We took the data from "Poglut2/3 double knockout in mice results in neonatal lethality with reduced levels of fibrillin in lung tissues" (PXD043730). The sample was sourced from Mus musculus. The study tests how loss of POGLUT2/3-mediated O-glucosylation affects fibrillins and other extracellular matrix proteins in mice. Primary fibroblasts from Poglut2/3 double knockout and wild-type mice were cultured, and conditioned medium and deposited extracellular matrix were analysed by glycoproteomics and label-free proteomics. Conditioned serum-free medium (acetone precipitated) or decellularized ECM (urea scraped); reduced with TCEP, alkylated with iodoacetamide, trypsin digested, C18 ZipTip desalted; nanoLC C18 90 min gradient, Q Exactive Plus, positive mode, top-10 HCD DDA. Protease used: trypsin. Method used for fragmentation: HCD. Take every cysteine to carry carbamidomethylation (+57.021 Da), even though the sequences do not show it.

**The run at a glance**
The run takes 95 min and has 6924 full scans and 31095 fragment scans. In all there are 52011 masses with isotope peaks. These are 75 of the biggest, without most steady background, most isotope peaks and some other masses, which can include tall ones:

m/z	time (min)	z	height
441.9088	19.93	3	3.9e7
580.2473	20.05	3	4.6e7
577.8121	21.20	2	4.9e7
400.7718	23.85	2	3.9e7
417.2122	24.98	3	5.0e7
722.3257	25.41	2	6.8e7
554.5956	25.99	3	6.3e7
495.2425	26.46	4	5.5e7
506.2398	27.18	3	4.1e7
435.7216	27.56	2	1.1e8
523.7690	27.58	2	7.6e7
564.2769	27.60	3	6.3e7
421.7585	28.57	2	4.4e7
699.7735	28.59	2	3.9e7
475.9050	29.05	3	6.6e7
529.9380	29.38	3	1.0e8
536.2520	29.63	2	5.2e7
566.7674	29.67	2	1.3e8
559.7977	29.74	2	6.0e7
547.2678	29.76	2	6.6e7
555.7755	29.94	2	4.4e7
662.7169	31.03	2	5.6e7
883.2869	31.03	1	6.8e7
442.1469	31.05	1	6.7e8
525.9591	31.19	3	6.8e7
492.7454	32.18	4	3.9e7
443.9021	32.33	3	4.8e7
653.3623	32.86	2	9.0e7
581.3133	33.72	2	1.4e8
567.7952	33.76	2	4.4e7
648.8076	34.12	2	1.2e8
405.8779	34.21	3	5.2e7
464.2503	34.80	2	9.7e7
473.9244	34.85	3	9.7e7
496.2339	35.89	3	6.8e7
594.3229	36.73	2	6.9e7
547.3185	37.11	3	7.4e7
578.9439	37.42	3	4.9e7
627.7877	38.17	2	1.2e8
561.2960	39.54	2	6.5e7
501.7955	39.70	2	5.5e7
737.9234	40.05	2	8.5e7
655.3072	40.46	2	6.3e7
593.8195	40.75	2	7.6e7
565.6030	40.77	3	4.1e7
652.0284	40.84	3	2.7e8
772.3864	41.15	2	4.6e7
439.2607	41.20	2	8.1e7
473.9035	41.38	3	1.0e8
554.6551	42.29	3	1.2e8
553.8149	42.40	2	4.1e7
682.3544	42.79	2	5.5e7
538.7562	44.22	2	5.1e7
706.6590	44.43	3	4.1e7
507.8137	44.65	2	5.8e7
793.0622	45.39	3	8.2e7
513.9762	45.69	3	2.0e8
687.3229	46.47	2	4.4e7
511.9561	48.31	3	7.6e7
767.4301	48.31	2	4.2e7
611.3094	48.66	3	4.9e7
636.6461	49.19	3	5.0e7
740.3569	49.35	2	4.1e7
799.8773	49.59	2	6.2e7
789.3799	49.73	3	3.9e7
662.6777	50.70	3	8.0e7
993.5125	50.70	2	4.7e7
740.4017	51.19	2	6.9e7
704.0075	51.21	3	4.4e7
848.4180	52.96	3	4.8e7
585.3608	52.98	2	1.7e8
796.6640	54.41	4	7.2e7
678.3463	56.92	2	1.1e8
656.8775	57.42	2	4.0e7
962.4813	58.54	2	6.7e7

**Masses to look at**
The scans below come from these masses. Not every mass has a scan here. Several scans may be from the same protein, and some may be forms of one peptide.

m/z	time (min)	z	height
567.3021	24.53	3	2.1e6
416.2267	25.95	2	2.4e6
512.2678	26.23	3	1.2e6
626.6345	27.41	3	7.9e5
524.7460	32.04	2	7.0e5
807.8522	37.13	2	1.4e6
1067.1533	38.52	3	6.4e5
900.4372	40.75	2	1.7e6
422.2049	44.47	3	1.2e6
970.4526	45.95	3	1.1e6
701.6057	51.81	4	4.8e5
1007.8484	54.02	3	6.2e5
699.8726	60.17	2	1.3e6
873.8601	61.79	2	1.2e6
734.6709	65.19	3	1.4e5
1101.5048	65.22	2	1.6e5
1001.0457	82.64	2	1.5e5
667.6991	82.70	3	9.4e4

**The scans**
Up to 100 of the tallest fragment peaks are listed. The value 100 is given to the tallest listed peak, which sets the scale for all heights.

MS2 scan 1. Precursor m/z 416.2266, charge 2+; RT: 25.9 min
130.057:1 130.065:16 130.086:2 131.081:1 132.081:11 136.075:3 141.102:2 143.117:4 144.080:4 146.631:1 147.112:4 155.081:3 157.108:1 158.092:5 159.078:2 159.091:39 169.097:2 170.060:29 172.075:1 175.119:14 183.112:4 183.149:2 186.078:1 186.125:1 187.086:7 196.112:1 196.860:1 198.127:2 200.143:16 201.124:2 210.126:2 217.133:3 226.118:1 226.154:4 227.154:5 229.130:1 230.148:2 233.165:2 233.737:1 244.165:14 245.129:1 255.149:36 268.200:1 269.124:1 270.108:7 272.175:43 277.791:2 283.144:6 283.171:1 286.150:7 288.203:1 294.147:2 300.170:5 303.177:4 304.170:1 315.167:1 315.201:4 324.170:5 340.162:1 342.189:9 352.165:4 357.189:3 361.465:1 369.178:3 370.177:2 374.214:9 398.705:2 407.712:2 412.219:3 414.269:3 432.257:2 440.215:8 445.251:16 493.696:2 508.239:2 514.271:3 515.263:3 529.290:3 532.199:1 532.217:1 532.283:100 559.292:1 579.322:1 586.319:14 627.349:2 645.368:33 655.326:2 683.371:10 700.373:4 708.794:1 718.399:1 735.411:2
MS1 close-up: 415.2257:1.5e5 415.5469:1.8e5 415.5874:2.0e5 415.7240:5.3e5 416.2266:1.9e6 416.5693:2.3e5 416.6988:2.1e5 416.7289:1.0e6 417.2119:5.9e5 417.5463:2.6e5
Peptide call: WLSAAGAR - secure, 99%
Protein: Tripeptidyl-peptidase 1 (Tpp1, O89023)
Assignments:
131.081 internal SA-CO
157.108 y(1)-H2O
158.092 y(1)-NH3
159.078 internal SA
159.091 Imm-W
175.119 y(1)
183.112 internal LS-H2O
201.124 internal LS
229.130 y(2)-NH3
272.175 a(2)
286.150 y(3)-NH3
300.170 b(2)
303.177 y(3)
357.189 y(4)-NH3
374.214 y(4)
407.712 parent-NH3 2+
445.251 y(5)
514.271 y(6)-H2O
532.283 y(6)
645.368 y(7)
Likely interfering peptide: FPGDVAPK, 2+, precursor 415.72. Ions: y(1) 147.112, y(2) 244.165, b(2) 245.129, y(3) 315.201, y(4) 414.269, y(6) 586.319, y(7) 683.371

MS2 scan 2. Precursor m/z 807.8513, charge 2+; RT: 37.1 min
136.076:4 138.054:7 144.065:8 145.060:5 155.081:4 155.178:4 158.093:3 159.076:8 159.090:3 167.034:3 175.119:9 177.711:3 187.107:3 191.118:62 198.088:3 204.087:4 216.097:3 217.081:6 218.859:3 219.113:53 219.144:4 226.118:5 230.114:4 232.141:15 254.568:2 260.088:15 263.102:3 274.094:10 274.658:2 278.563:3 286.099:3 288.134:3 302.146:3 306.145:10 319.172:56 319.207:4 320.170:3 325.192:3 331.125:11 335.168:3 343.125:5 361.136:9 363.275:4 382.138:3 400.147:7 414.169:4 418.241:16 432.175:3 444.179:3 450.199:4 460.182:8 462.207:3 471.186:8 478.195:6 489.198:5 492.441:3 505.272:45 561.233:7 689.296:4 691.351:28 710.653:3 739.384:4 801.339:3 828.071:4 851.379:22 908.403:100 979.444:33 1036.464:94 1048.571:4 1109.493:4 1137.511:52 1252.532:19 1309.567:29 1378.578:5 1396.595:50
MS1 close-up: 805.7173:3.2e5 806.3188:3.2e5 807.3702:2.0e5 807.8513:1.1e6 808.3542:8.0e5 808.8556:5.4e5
Peptide call: FASGDTGAGCWSVSGR - secure, 99%
Protein: Tripeptidyl-peptidase 1 (Tpp1, O89023)
Assignments:
145.060 internal SG
158.093 y(1)-NH3
159.076 internal AS
159.090 Imm-W
175.119 y(1)
187.107 internal SV
191.118 a(2)
198.088 internal ASG-H2O
216.097 internal ASG
217.081 internal DT
219.113 b(2)
230.114 internal TGA
232.141 y(2)
260.088 internal SGD
288.134 b(3)-H2O
302.146 y(3)-NH3
306.145 b(3)
319.172 y(3)
331.125 internal ASGD
361.136 internal SGDT
418.241 y(4)
450.199 a(5)
460.182 b(5)-H2O
478.195 b(5)
505.272 y(5)
561.233 b(6)-H2O
689.296 b(8)-H2O
691.351 y(6)
851.379 y(7)
908.403 y(8)
979.444 y(9)
1036.464 y(10)
1137.511 y(11)
1252.532 y(12)
1309.567 y(13)
1378.578 y(14)-H2O
1396.595 y(14)

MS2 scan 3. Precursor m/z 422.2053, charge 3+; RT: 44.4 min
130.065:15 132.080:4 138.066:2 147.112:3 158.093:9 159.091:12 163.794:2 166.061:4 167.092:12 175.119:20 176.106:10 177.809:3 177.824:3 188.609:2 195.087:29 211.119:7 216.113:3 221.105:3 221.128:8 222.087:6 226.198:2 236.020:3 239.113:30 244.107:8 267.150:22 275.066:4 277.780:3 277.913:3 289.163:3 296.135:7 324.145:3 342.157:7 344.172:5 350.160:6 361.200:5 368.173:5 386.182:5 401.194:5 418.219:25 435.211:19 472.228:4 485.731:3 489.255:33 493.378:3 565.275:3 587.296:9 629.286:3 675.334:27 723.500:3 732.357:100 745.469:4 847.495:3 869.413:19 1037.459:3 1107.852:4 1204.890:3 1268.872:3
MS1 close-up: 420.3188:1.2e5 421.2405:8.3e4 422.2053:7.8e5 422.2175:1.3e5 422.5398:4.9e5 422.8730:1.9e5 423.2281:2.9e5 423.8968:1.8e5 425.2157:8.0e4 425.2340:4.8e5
Peptide call: FFTHGWAGWR - secure, 99%
Protein: A-kinase anchor protein 12 (Akap12, Q9WTQ5)
Assignments:
158.093 y(1)-NH3
159.091 Imm-W
167.092 internal HG-CO
175.119 y(1)
195.087 internal HG
211.119 internal TH-CO
216.113 internal GW-CO
221.105 internal TH-H2O
239.113 internal TH
244.107 internal GW
267.150 a(2)
296.135 internal THG
344.172 y(2)-NH3
361.200 y(2)
368.173 internal FTH-H2O
386.182 internal FTH
401.194 y(3)-NH3
418.219 y(3)
435.211 y(7) 2+
472.228 y(4)-NH3
485.731 y(8) 2+
489.255 y(4)
675.334 y(5)
732.357 y(6)
869.413 y(7)

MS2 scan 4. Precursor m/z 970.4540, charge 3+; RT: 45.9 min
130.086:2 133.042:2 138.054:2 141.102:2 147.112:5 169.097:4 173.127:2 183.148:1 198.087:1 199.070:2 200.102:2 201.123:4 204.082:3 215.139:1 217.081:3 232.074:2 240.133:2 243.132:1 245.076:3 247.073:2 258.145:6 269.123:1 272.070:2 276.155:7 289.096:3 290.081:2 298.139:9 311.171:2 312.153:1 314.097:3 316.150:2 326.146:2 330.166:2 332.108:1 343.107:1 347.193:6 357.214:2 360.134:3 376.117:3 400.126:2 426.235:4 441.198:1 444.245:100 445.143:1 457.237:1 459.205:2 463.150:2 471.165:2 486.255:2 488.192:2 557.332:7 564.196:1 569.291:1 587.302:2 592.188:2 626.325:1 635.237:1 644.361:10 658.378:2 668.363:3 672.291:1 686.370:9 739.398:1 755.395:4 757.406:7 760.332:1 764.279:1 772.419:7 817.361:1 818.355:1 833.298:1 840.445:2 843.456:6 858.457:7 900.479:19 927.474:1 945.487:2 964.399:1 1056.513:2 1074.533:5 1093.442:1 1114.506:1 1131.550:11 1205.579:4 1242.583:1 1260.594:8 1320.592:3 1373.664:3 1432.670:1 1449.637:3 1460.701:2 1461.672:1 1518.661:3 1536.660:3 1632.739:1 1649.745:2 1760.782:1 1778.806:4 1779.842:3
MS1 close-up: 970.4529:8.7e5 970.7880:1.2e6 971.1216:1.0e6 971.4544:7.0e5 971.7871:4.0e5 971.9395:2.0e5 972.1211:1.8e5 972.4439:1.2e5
Peptide call: KVEETVATSEMDESLECAGAQSLPAEK - secure, 99%
Protein: A-kinase anchor protein 12 (Akap12, Q9WTQ5)
Assignments:
130.086 y(1)-NH3
133.042 Imm-C(cam)
141.102 internal PA-CO
147.112 y(1)
169.097 internal PA
173.127 internal TV-CO
199.070 internal SE-H2O
200.102 internal AQ
201.123 internal TV
204.082 internal CA-CO
215.139 internal LE-CO
217.081 internal SE
232.074 internal CA
243.132 internal LE
245.076 internal DE
247.073 internal MD
258.145 y(2)-H2O
272.070 internal EC-H2O
276.155 y(2)
289.096 internal CAG
290.081 internal EC
298.139 internal PAE
314.097 internal DES-H2O
330.166 y(3)-NH3
332.108 internal DES
347.193 y(3)
357.214 b(3)
360.134 internal CAGA
376.117 internal EMD
426.235 y(4)-H2O
444.245 y(4)
459.205 internal VEET
463.150 internal SEMD
486.255 b(4)
557.332 y(5)
569.291 b(5)-H2O
587.302 b(5)
644.361 y(6)
658.378 a(6)
668.363 b(6)-H2O
686.370 b(6)
739.398 b(7)-H2O
755.395 y(7)-NH3
757.406 b(7)
760.332 b(14)-NH3 2+
772.419 y(7)
840.445 b(8)-H2O
843.456 y(8)
858.457 b(8)
900.479 y(9)
927.474 b(9)-H2O
945.487 b(9)
1056.513 b(10)-H2O
1074.533 b(10)
1114.506 y(11)-NH3
1131.550 y(11)
1205.579 b(11)
1242.583 y(12)-H2O
1260.594 y(12)
1320.592 b(12)
1373.664 y(13)
1449.637 b(13)
1460.701 y(14)
1518.661 b(14)-H2O
1536.660 b(14)
1632.739 b(15)-NH3
1649.745 b(15)
1760.782 b(16)-H2O
1778.806 b(16)

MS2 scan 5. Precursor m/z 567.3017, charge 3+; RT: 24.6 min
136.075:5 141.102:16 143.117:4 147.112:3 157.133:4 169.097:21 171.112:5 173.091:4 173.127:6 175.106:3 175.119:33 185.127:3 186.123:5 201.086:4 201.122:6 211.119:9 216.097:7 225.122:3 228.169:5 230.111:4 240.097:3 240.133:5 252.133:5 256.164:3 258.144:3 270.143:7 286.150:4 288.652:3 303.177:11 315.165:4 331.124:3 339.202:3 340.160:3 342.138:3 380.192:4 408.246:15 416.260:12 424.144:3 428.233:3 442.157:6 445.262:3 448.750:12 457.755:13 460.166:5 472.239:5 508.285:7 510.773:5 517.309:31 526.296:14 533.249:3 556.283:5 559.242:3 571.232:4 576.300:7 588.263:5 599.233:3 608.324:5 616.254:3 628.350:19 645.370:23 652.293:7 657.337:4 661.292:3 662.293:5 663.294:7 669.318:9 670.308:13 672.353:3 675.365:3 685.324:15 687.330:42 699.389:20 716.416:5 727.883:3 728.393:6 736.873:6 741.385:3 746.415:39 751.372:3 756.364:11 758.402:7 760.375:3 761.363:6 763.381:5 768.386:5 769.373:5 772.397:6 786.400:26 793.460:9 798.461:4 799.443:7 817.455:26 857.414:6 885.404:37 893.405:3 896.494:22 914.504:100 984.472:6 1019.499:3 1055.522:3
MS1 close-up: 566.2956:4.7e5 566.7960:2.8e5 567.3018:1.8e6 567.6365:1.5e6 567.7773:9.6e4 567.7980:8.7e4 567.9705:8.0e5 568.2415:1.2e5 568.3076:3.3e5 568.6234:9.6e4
Peptide call: VKEDSQVPATQTLQR - secure, 99%
Protein: A-kinase anchor protein 12 (Akap12, Q9WTQ5)
Assignments:
141.102 internal PA-CO
169.097 internal PA
173.091 internal AT
175.119 y(1)
216.097 internal SQ
228.169 b(2)
230.111 internal TQ
240.133 internal KE-H2O
252.133 internal PAT-H2O
258.144 internal KE
270.143 internal PAT
286.150 y(2)-NH3
303.177 y(2)
315.165 internal SQV
331.124 internal DSQ
339.202 b(3)-H2O
416.260 y(3)
448.750 y(8)-H2O 2+
457.755 y(8) 2+
460.166 internal EDSQ
472.239 b(4)
517.309 y(4)
628.350 y(5)-NH3
645.370 y(5)
669.318 b(6)-H2O
670.308 b(6)-NH3
672.353 y(12) 2+
687.330 b(6)
736.873 y(13) 2+
746.415 y(6)
758.402 a(7)
768.386 b(7)-H2O
769.373 b(7)-NH3
786.400 b(7)
799.443 y(7)-H2O
817.455 y(7)
896.494 y(8)-H2O
914.504 y(8)
1055.522 b(10)

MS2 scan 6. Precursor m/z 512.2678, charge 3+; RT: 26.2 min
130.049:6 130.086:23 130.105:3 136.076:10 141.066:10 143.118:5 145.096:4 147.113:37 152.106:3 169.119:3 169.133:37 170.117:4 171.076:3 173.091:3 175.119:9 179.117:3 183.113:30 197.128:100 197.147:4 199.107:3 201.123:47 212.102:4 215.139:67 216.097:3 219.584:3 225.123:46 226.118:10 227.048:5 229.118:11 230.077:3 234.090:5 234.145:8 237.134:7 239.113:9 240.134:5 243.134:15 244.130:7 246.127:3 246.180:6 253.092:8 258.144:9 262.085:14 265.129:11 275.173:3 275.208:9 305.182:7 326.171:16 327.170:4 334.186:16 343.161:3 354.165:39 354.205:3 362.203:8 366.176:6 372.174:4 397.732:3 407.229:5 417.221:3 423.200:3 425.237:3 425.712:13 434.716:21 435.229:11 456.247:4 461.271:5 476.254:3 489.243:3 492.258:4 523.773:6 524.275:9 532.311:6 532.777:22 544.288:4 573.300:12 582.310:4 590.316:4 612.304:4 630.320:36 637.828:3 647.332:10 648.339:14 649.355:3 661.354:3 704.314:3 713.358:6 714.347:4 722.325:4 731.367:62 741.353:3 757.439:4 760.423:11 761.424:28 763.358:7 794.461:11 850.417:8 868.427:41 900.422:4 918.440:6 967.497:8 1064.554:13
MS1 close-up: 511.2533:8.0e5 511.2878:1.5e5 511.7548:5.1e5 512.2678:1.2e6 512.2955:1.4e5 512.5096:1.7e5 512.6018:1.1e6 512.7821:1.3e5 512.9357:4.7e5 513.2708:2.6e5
Peptide call: ELEVPVHTGPNSQK - secure, 99%
Protein: A-kinase anchor protein 12 (Akap12, Q9WTQ5)
Assignments:
130.086 y(1)-NH3
147.113 y(1)
169.133 internal VP-CO
173.091 y(3)-NH3 2+
197.128 internal VP
201.123 internal EV-CO
212.102 internal PN
215.139 a(2)
216.097 internal SQ
225.123 b(2)-H2O
229.118 internal EV
237.134 internal VH
239.113 internal HT
243.134 b(2)
258.144 y(2)-NH3
275.173 y(2)
326.171 internal EVP
334.186 internal PVH
354.165 b(3)-H2O
362.203 y(3)
372.174 b(3)
425.237 internal EVPV
425.712 y(8)-H2O 2+
434.716 y(8) 2+
492.258 internal PVHTG
523.773 y(10)-H2O 2+
532.777 y(10) 2+
573.300 y(5)
582.310 y(11) 2+
612.304 y(6)-H2O
630.320 y(6)
637.828 y(12)-H2O 2+
649.355 b(6)-H2O
713.358 y(7)-H2O
714.347 y(7)-NH3
731.367 y(7)
850.417 y(8)-H2O
868.427 y(8)
967.497 y(9)
1064.554 y(10)
Likely interfering peptide: TCLDNLASK, 2+, precursor 511.25. Ions: y(2) 234.145, b(2) 262.085, y(3) 305.182, y(5) 532.311, y(6) 647.332, y(7) 760.423

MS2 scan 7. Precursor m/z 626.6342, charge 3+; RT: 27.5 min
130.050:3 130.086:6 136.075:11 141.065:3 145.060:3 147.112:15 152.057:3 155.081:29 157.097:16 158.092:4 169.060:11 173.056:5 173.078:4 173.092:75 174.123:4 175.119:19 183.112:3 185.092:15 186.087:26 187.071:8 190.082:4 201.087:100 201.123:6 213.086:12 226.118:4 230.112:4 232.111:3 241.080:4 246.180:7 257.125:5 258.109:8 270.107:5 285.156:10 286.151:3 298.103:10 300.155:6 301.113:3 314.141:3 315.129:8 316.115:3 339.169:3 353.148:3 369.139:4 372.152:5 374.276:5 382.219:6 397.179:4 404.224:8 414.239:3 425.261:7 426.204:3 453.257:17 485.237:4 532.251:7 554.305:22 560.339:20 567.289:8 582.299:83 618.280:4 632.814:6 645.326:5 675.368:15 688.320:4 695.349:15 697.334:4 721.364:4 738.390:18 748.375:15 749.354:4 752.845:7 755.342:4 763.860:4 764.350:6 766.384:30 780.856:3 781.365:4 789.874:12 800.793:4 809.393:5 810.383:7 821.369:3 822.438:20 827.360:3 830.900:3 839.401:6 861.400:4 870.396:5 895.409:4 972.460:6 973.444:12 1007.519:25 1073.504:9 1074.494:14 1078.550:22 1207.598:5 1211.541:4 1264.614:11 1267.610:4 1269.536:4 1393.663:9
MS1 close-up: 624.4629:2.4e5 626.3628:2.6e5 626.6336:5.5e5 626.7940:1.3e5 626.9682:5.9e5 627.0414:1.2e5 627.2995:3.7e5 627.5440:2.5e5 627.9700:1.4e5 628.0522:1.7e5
Peptide call: AEVGQEGEAGQFDGEKVK - secure, 99%
Protein: A-kinase anchor protein 12 (Akap12, Q9WTQ5)
Assignments:
130.086 y(1)-NH3
147.112 y(1)
173.092 a(2)
201.087 b(2)
246.180 y(2)
257.125 internal AGQ
258.109 internal GEA
285.156 internal VGQ
298.103 internal EGE-H2O
300.155 b(3)
315.129 internal GQE
316.115 internal EGE
339.169 b(4)-H2O
372.152 internal GQEG
374.276 y(3)
485.237 b(5)
560.339 y(5)
632.814 y(12) 2+
675.368 y(6)
688.320 y(13)-H2O 2+
697.334 y(13) 2+
752.845 y(14)-NH3 2+
780.856 y(15)-H2O 2+
781.365 y(15)-NH3 2+
789.874 y(15) 2+
822.438 y(7)
830.900 y(16)-NH3 2+
839.401 y(16) 2+
895.409 y(17)-NH3 2+
1007.519 y(9)
1078.550 y(10)
1207.598 y(11)
1264.614 y(12)
1393.663 y(13)

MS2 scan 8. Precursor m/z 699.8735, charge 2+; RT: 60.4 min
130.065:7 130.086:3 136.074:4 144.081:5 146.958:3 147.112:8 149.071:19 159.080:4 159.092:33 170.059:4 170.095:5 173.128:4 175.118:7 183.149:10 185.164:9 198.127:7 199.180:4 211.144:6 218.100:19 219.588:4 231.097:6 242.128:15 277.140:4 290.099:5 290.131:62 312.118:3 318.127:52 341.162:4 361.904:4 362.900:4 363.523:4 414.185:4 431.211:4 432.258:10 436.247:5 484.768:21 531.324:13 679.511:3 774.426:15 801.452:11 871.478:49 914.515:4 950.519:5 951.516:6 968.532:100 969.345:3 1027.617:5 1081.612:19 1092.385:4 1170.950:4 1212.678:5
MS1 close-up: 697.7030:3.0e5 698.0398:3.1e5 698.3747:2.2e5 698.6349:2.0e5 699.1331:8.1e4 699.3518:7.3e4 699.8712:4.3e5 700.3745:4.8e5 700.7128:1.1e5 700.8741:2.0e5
Peptide call: WMLPPGWVSLGR - secure, 99%
Protein: Tripeptidyl-peptidase 1 (Tpp1, O89023)
Assignments:
159.092 Imm-W
175.118 y(1)
183.149 internal LP-CO
211.144 internal LP
290.131 a(2)
318.127 b(2)
341.162 internal PGW
431.211 b(3)
432.258 y(4)
436.247 y(8) 2+
484.768 y(9) 2+
531.324 y(5)
774.426 y(7)
871.478 y(8)
950.519 y(9)-H2O
951.516 y(9)-H2O isotope
968.532 y(9)
1081.612 y(10)

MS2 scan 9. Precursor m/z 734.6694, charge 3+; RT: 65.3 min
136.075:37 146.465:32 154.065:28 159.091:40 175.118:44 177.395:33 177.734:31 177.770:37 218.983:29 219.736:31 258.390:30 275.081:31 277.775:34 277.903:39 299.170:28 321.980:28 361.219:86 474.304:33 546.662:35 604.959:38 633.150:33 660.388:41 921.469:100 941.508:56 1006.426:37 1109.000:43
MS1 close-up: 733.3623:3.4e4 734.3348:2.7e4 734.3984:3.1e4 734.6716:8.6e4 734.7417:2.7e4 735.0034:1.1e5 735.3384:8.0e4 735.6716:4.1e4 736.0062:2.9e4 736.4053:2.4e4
Peptide call: NCDSVTTQDFLTCWLSVR - probable, 90%
Protein: Tripeptidyl-peptidase 1 (Tpp1, O89023)
Assignments:
159.091 Imm-W
175.118 y(1)
275.081 b(2)
361.219 y(3)
474.304 y(4)
660.388 y(5)
921.469 y(7)

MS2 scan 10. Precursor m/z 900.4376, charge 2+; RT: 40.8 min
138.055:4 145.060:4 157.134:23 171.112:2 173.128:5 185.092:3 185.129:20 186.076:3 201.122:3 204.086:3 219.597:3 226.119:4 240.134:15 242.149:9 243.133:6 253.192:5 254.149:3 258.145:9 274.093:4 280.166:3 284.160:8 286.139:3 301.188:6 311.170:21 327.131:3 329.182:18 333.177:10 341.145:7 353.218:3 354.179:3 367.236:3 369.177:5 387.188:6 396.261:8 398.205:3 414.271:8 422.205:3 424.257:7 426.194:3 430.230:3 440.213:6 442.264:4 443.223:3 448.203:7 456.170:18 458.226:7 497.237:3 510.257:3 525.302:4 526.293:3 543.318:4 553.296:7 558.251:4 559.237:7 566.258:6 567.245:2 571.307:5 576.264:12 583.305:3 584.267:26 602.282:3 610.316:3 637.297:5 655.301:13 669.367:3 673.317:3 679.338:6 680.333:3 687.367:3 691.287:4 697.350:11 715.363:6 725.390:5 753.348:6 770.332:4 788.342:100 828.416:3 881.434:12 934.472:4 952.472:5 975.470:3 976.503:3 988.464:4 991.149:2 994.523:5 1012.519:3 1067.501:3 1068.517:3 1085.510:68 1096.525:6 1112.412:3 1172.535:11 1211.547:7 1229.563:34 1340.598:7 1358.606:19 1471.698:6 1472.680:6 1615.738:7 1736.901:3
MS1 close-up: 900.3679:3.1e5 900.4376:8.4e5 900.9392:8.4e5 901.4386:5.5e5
Peptide call: ALGSLEGSPSLPDQDKAD - secure, 99%
Protein: A-kinase anchor protein 12 (Akap12, Q9WTQ5)
Assignments:
145.060 internal GS
157.134 a(2)
171.112 internal LG
173.128 internal SL-CO
185.092 internal SP
185.129 b(2)
201.122 internal SL
240.134 internal LGS-H2O
242.149 b(3)
243.133 internal LE
258.145 internal LGS
301.188 a(4)
311.170 b(4)-H2O
329.182 b(4)
333.177 y(3)
341.145 internal PDQ
387.188 internal GSLE
414.271 a(5)
424.257 b(5)-H2O
442.264 b(5)
443.223 internal QDKA
448.203 y(4)
456.170 internal PDQD
510.257 internal PSLPD
553.296 b(6)-H2O
558.251 y(5)-H2O
559.237 y(5)-NH3
571.307 b(6)
576.264 y(5)
584.267 internal PDQDK
610.316 b(7)-H2O
655.301 internal PDQDKA
687.367 a(8)
691.287 y(6)
697.350 b(8)-H2O
715.363 b(8)
770.332 y(7)-H2O
788.342 y(7)
881.434 b(10)-H2O
988.464 y(9)
994.523 b(11)-H2O
1012.519 b(11)
1067.501 y(10)-H2O
1085.510 y(10)
1172.535 y(11)
1211.547 y(12)-H2O
1229.563 y(12)
1340.598 y(13)-H2O
1358.606 y(13)
1471.698 y(14)
1615.738 y(16)

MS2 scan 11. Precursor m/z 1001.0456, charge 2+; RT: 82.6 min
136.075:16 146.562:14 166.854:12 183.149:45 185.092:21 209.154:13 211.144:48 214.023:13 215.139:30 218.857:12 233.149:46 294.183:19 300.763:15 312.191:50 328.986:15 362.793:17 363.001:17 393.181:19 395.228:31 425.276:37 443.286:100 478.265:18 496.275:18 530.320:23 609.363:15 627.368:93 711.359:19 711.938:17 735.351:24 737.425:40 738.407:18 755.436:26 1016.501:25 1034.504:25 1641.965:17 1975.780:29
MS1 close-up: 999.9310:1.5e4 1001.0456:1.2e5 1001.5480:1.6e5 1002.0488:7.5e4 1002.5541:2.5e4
Peptide call: YLTLEDVAELVQPSPLTL - probable, 90%
Protein: Tripeptidyl-peptidase 1 (Tpp1, O89023)
Assignments:
136.075 Imm-Y
183.149 internal PL-CO
185.092 internal PS
211.144 internal PL
215.139 y(2)-H2O
233.149 y(2)
294.183 internal PLT-H2O
312.191 internal PLT
395.228 internal PSPL
425.276 y(4)-H2O
443.286 y(4)
496.275 internal PSPLT
530.320 y(5)
609.363 y(6)-H2O
627.368 y(6)
735.351 b(6)
737.425 y(7)-H2O
738.407 y(7)-NH3
755.436 y(7)
1016.501 b(9)-H2O
1034.504 b(9)

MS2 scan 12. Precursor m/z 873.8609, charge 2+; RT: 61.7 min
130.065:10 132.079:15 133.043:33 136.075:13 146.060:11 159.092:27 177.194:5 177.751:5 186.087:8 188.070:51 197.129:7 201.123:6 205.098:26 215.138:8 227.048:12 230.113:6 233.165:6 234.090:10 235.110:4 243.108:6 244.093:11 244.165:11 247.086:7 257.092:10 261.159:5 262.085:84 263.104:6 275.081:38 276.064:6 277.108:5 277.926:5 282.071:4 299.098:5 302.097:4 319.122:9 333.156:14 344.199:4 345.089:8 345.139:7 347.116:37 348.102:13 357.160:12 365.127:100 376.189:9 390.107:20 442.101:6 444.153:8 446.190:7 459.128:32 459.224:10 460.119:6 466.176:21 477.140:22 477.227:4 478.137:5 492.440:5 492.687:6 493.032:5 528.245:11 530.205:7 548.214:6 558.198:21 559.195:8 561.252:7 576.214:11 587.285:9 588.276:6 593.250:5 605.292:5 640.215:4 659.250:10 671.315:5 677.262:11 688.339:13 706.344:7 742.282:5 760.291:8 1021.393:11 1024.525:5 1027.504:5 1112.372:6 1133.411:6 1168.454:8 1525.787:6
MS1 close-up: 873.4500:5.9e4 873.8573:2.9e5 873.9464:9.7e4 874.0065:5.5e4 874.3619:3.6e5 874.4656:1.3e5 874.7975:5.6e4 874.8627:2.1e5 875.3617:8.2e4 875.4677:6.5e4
Peptide call: NCDSVTTQDFLTCW - secure, 99%
Protein: Tripeptidyl-peptidase 1 (Tpp1, O89023)
Assignments:
133.043 Imm-C(cam)
159.092 Imm-W
205.098 y(1)
247.086 a(2)
275.081 b(2)
345.139 internal TQD
347.116 y(2)-H2O
365.127 y(2)
376.189 internal DFL
390.107 b(3)
446.190 internal TTQD
459.128 b(4)-H2O
460.119 b(4)-NH3
466.176 y(3)
477.140 b(4)
548.214 a(5)
558.198 b(5)-H2O
561.252 y(4)-H2O
576.214 b(5)
659.250 b(6)-H2O
677.262 b(6)
760.291 b(7)-H2O
1021.393 b(9)
1168.454 b(10)

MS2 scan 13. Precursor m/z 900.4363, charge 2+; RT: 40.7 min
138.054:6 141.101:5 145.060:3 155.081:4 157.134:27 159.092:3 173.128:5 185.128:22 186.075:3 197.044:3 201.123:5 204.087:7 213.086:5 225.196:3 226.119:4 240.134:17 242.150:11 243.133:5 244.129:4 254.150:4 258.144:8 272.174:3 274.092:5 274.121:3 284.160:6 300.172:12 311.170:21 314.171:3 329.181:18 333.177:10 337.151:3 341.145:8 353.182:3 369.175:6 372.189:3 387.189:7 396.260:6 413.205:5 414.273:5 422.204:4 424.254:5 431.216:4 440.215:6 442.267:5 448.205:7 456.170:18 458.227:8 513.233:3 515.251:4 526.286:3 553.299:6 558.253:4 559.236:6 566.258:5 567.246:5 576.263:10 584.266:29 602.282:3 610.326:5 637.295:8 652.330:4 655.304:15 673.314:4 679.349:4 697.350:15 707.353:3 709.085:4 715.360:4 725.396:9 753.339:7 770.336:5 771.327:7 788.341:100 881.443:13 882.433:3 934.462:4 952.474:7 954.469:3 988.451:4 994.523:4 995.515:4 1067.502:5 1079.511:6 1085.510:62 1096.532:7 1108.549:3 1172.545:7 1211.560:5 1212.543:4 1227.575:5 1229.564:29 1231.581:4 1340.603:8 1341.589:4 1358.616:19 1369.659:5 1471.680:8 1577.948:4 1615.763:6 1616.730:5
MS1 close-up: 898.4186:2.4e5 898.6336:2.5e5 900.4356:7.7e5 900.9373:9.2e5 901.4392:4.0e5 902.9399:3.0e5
Same precursor as scan 10 and at about the same time. The peaks in common include that scan's y(5), y(7), y(9), y(10), y(11), y(12), y(13) and y(14).
Peptide call: ALGSLEGSPSLPDQDKAD - secure, 99%
Protein: A-kinase anchor protein 12 (Akap12, Q9WTQ5)
Assignments:
145.060 internal GS
157.134 a(2)
173.128 internal SL-CO
185.128 b(2)
201.123 internal SL
213.086 internal PD
240.134 internal LGS-H2O
242.150 b(3)
243.133 internal LE
244.129 internal DK
258.144 internal LGS
311.170 b(4)-H2O
329.181 b(4)
333.177 y(3)
341.145 internal PDQ
372.189 internal QDK
387.189 internal GSLE
413.205 internal SLPD
414.273 a(5)
424.254 b(5)-H2O
442.267 b(5)
448.205 y(4)
456.170 internal PDQD
553.299 b(6)-H2O
558.253 y(5)-H2O
559.236 y(5)-NH3
576.263 y(5)
584.266 internal PDQDK
610.326 b(7)-H2O
655.304 internal PDQDKA
697.350 b(8)-H2O
715.360 b(8)
770.336 y(7)-H2O
788.341 y(7)
881.443 b(10)-H2O
988.451 y(9)
994.523 b(11)-H2O
1067.502 y(10)-H2O
1085.510 y(10)
1172.545 y(11)
1211.560 y(12)-H2O
1212.543 y(12)-NH3
1229.564 y(12)
1340.603 y(13)-H2O
1341.589 y(13)-NH3
1358.616 y(13)
1471.680 y(14)

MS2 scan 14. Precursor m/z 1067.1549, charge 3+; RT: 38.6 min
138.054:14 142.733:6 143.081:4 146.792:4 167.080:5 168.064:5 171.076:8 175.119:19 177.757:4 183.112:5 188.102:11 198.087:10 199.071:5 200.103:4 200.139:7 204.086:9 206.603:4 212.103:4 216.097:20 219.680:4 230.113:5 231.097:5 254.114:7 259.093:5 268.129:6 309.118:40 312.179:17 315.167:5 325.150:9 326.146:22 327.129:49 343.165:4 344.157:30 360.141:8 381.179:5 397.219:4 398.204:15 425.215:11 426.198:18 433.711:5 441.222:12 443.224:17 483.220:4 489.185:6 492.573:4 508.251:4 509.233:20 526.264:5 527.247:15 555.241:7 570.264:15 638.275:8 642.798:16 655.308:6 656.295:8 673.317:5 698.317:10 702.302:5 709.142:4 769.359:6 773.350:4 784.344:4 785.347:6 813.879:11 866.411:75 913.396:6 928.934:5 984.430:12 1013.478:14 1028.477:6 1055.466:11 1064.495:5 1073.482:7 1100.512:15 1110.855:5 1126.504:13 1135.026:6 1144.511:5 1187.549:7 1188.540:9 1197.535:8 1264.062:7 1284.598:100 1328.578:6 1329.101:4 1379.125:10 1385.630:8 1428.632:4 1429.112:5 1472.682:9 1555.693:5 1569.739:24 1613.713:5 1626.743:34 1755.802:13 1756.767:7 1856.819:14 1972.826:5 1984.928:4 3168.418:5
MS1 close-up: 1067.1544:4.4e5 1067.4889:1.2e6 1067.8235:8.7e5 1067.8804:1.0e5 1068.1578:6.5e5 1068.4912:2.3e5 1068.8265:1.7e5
Peptide call: QSQVTEEEAAAAQTEGPSTPSSFPAQEEHR - secure, 99%
Protein: A-kinase anchor protein 12 (Akap12, Q9WTQ5)
Assignments:
143.081 internal AA
175.119 y(1)
188.102 a(2)
198.087 b(2)-H2O
199.071 b(2)-NH3
200.103 internal AQ
212.103 internal QT-H2O
216.097 b(2)
230.113 internal QT
231.097 internal TE
259.093 internal EE
312.179 y(2)
315.167 internal SQV
326.146 b(3)-H2O
327.129 b(3)-NH3
344.157 b(3)
360.141 internal TEE
425.215 b(4)-H2O
426.198 b(4)-NH3
433.711 y(7) 2+
441.222 y(3)
443.224 b(4)
489.185 internal TEEE
526.264 b(5)-H2O
527.247 b(5)-NH3
555.241 internal PAQEE
570.264 y(4)
642.798 y(11) 2+
655.308 b(6)-H2O
656.295 b(6)-NH3
673.317 b(6)
698.317 y(5)
769.359 y(6)
784.344 b(7)-H2O
813.879 y(15) 2+
866.411 y(7)
913.396 b(8)-H2O
928.934 y(17) 2+
984.430 b(9)-H2O
1013.478 y(8)
1028.477 y(19) 2+
1055.466 b(10)-H2O
1073.482 b(10)
1100.512 y(9)
1126.504 b(11)-H2O
1135.026 y(22) 2+
1144.511 b(11)
1187.549 y(10)
1197.535 b(12)-H2O
1264.062 y(24) 2+
1284.598 y(11)
1328.578 y(25) 2+
1379.125 y(26) 2+
1385.630 y(12)
1428.632 y(27) 2+
1472.682 y(13)
1555.693 b(15)-H2O
1569.739 y(14)
1613.713 b(16)-NH3
1626.743 y(15)
1755.802 y(16)
1856.819 y(17)
1984.928 y(18)

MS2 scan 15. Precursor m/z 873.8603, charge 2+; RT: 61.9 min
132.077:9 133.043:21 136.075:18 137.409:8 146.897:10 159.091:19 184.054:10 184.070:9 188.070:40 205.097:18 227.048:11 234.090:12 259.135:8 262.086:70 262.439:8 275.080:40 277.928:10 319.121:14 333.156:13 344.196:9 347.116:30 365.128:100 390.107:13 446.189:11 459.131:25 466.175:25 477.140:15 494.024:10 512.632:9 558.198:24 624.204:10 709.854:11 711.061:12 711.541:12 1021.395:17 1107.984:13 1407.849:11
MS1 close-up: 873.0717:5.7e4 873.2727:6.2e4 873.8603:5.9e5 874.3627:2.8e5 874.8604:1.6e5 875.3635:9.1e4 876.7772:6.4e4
The same precursor as scan 12 and at about the same time. The peaks in common include scan 12's b(2), b(3), b(4), b(9), y(1), y(2) and y(3).
Peptide call: NCDSVTTQDFLTCW - secure, 99%
Protein: Tripeptidyl-peptidase 1 (Tpp1, O89023)
Assignments:
133.043 Imm-C(cam)
159.091 Imm-W
205.097 y(1)
234.090 internal TC-CO
262.086 internal TC
275.080 b(2)
347.116 y(2)-H2O
365.128 y(2)
390.107 b(3)
446.189 internal TTQD
459.131 b(4)-H2O
466.175 y(3)
477.140 b(4)
558.198 b(5)-H2O
1021.395 b(9)

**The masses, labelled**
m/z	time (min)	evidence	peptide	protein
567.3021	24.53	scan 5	VKEDSQVPATQTLQR	Akap12
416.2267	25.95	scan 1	WLSAAGAR	Tpp1
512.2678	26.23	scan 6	ELEVPVHTGPNSQK	Akap12
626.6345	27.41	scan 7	AEVGQEGEAGQFDGEKVK	Akap12
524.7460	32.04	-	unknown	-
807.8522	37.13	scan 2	FASGDTGAGCWSVSGR	Tpp1
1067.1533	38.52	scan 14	QSQVTEEEAAAAQTEGPSTPSSFPAQEEHR	Akap12
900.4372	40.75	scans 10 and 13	ALGSLEGSPSLPDQDKAD	Akap12
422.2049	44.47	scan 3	FFTHGWAGWR	Akap12
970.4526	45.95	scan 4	KVEETVATSEMDESLECAGAQSLPAEK	Akap12
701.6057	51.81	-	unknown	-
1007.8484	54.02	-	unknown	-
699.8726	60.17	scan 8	WMLPPGWVSLGR	Tpp1
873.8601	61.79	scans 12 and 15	NCDSVTTQDFLTCW	Tpp1
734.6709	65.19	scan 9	NCDSVTTQDFLTCWLSVR	Tpp1
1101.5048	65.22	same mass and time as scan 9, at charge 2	NCDSVTTQDFLTCWLSVR	Tpp1
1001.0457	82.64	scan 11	YLTLEDVAELVQPSPLTL	Tpp1
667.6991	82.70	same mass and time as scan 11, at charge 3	YLTLEDVAELVQPSPLTL	Tpp1

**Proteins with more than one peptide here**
- Scans 1, 2, 8, 9, 11, 12 and 15: 6 peptides of Tripeptidyl-peptidase 1 (Tpp1, O89023). These scans cover residues 29-40, 79-96, 102-127 and 355-370 of its 562 residues.
- Scans 3, 4, 5, 6, 7, 10, 13 and 14: 7 peptides of A-kinase anchor protein 12 (Akap12, Q9WTQ5). These scans cover residues 286-295, 1029-1043, 1173-1202, 1227-1244, 1251-1264, 1348-1365 and 1387-1413 of its 1684 residues.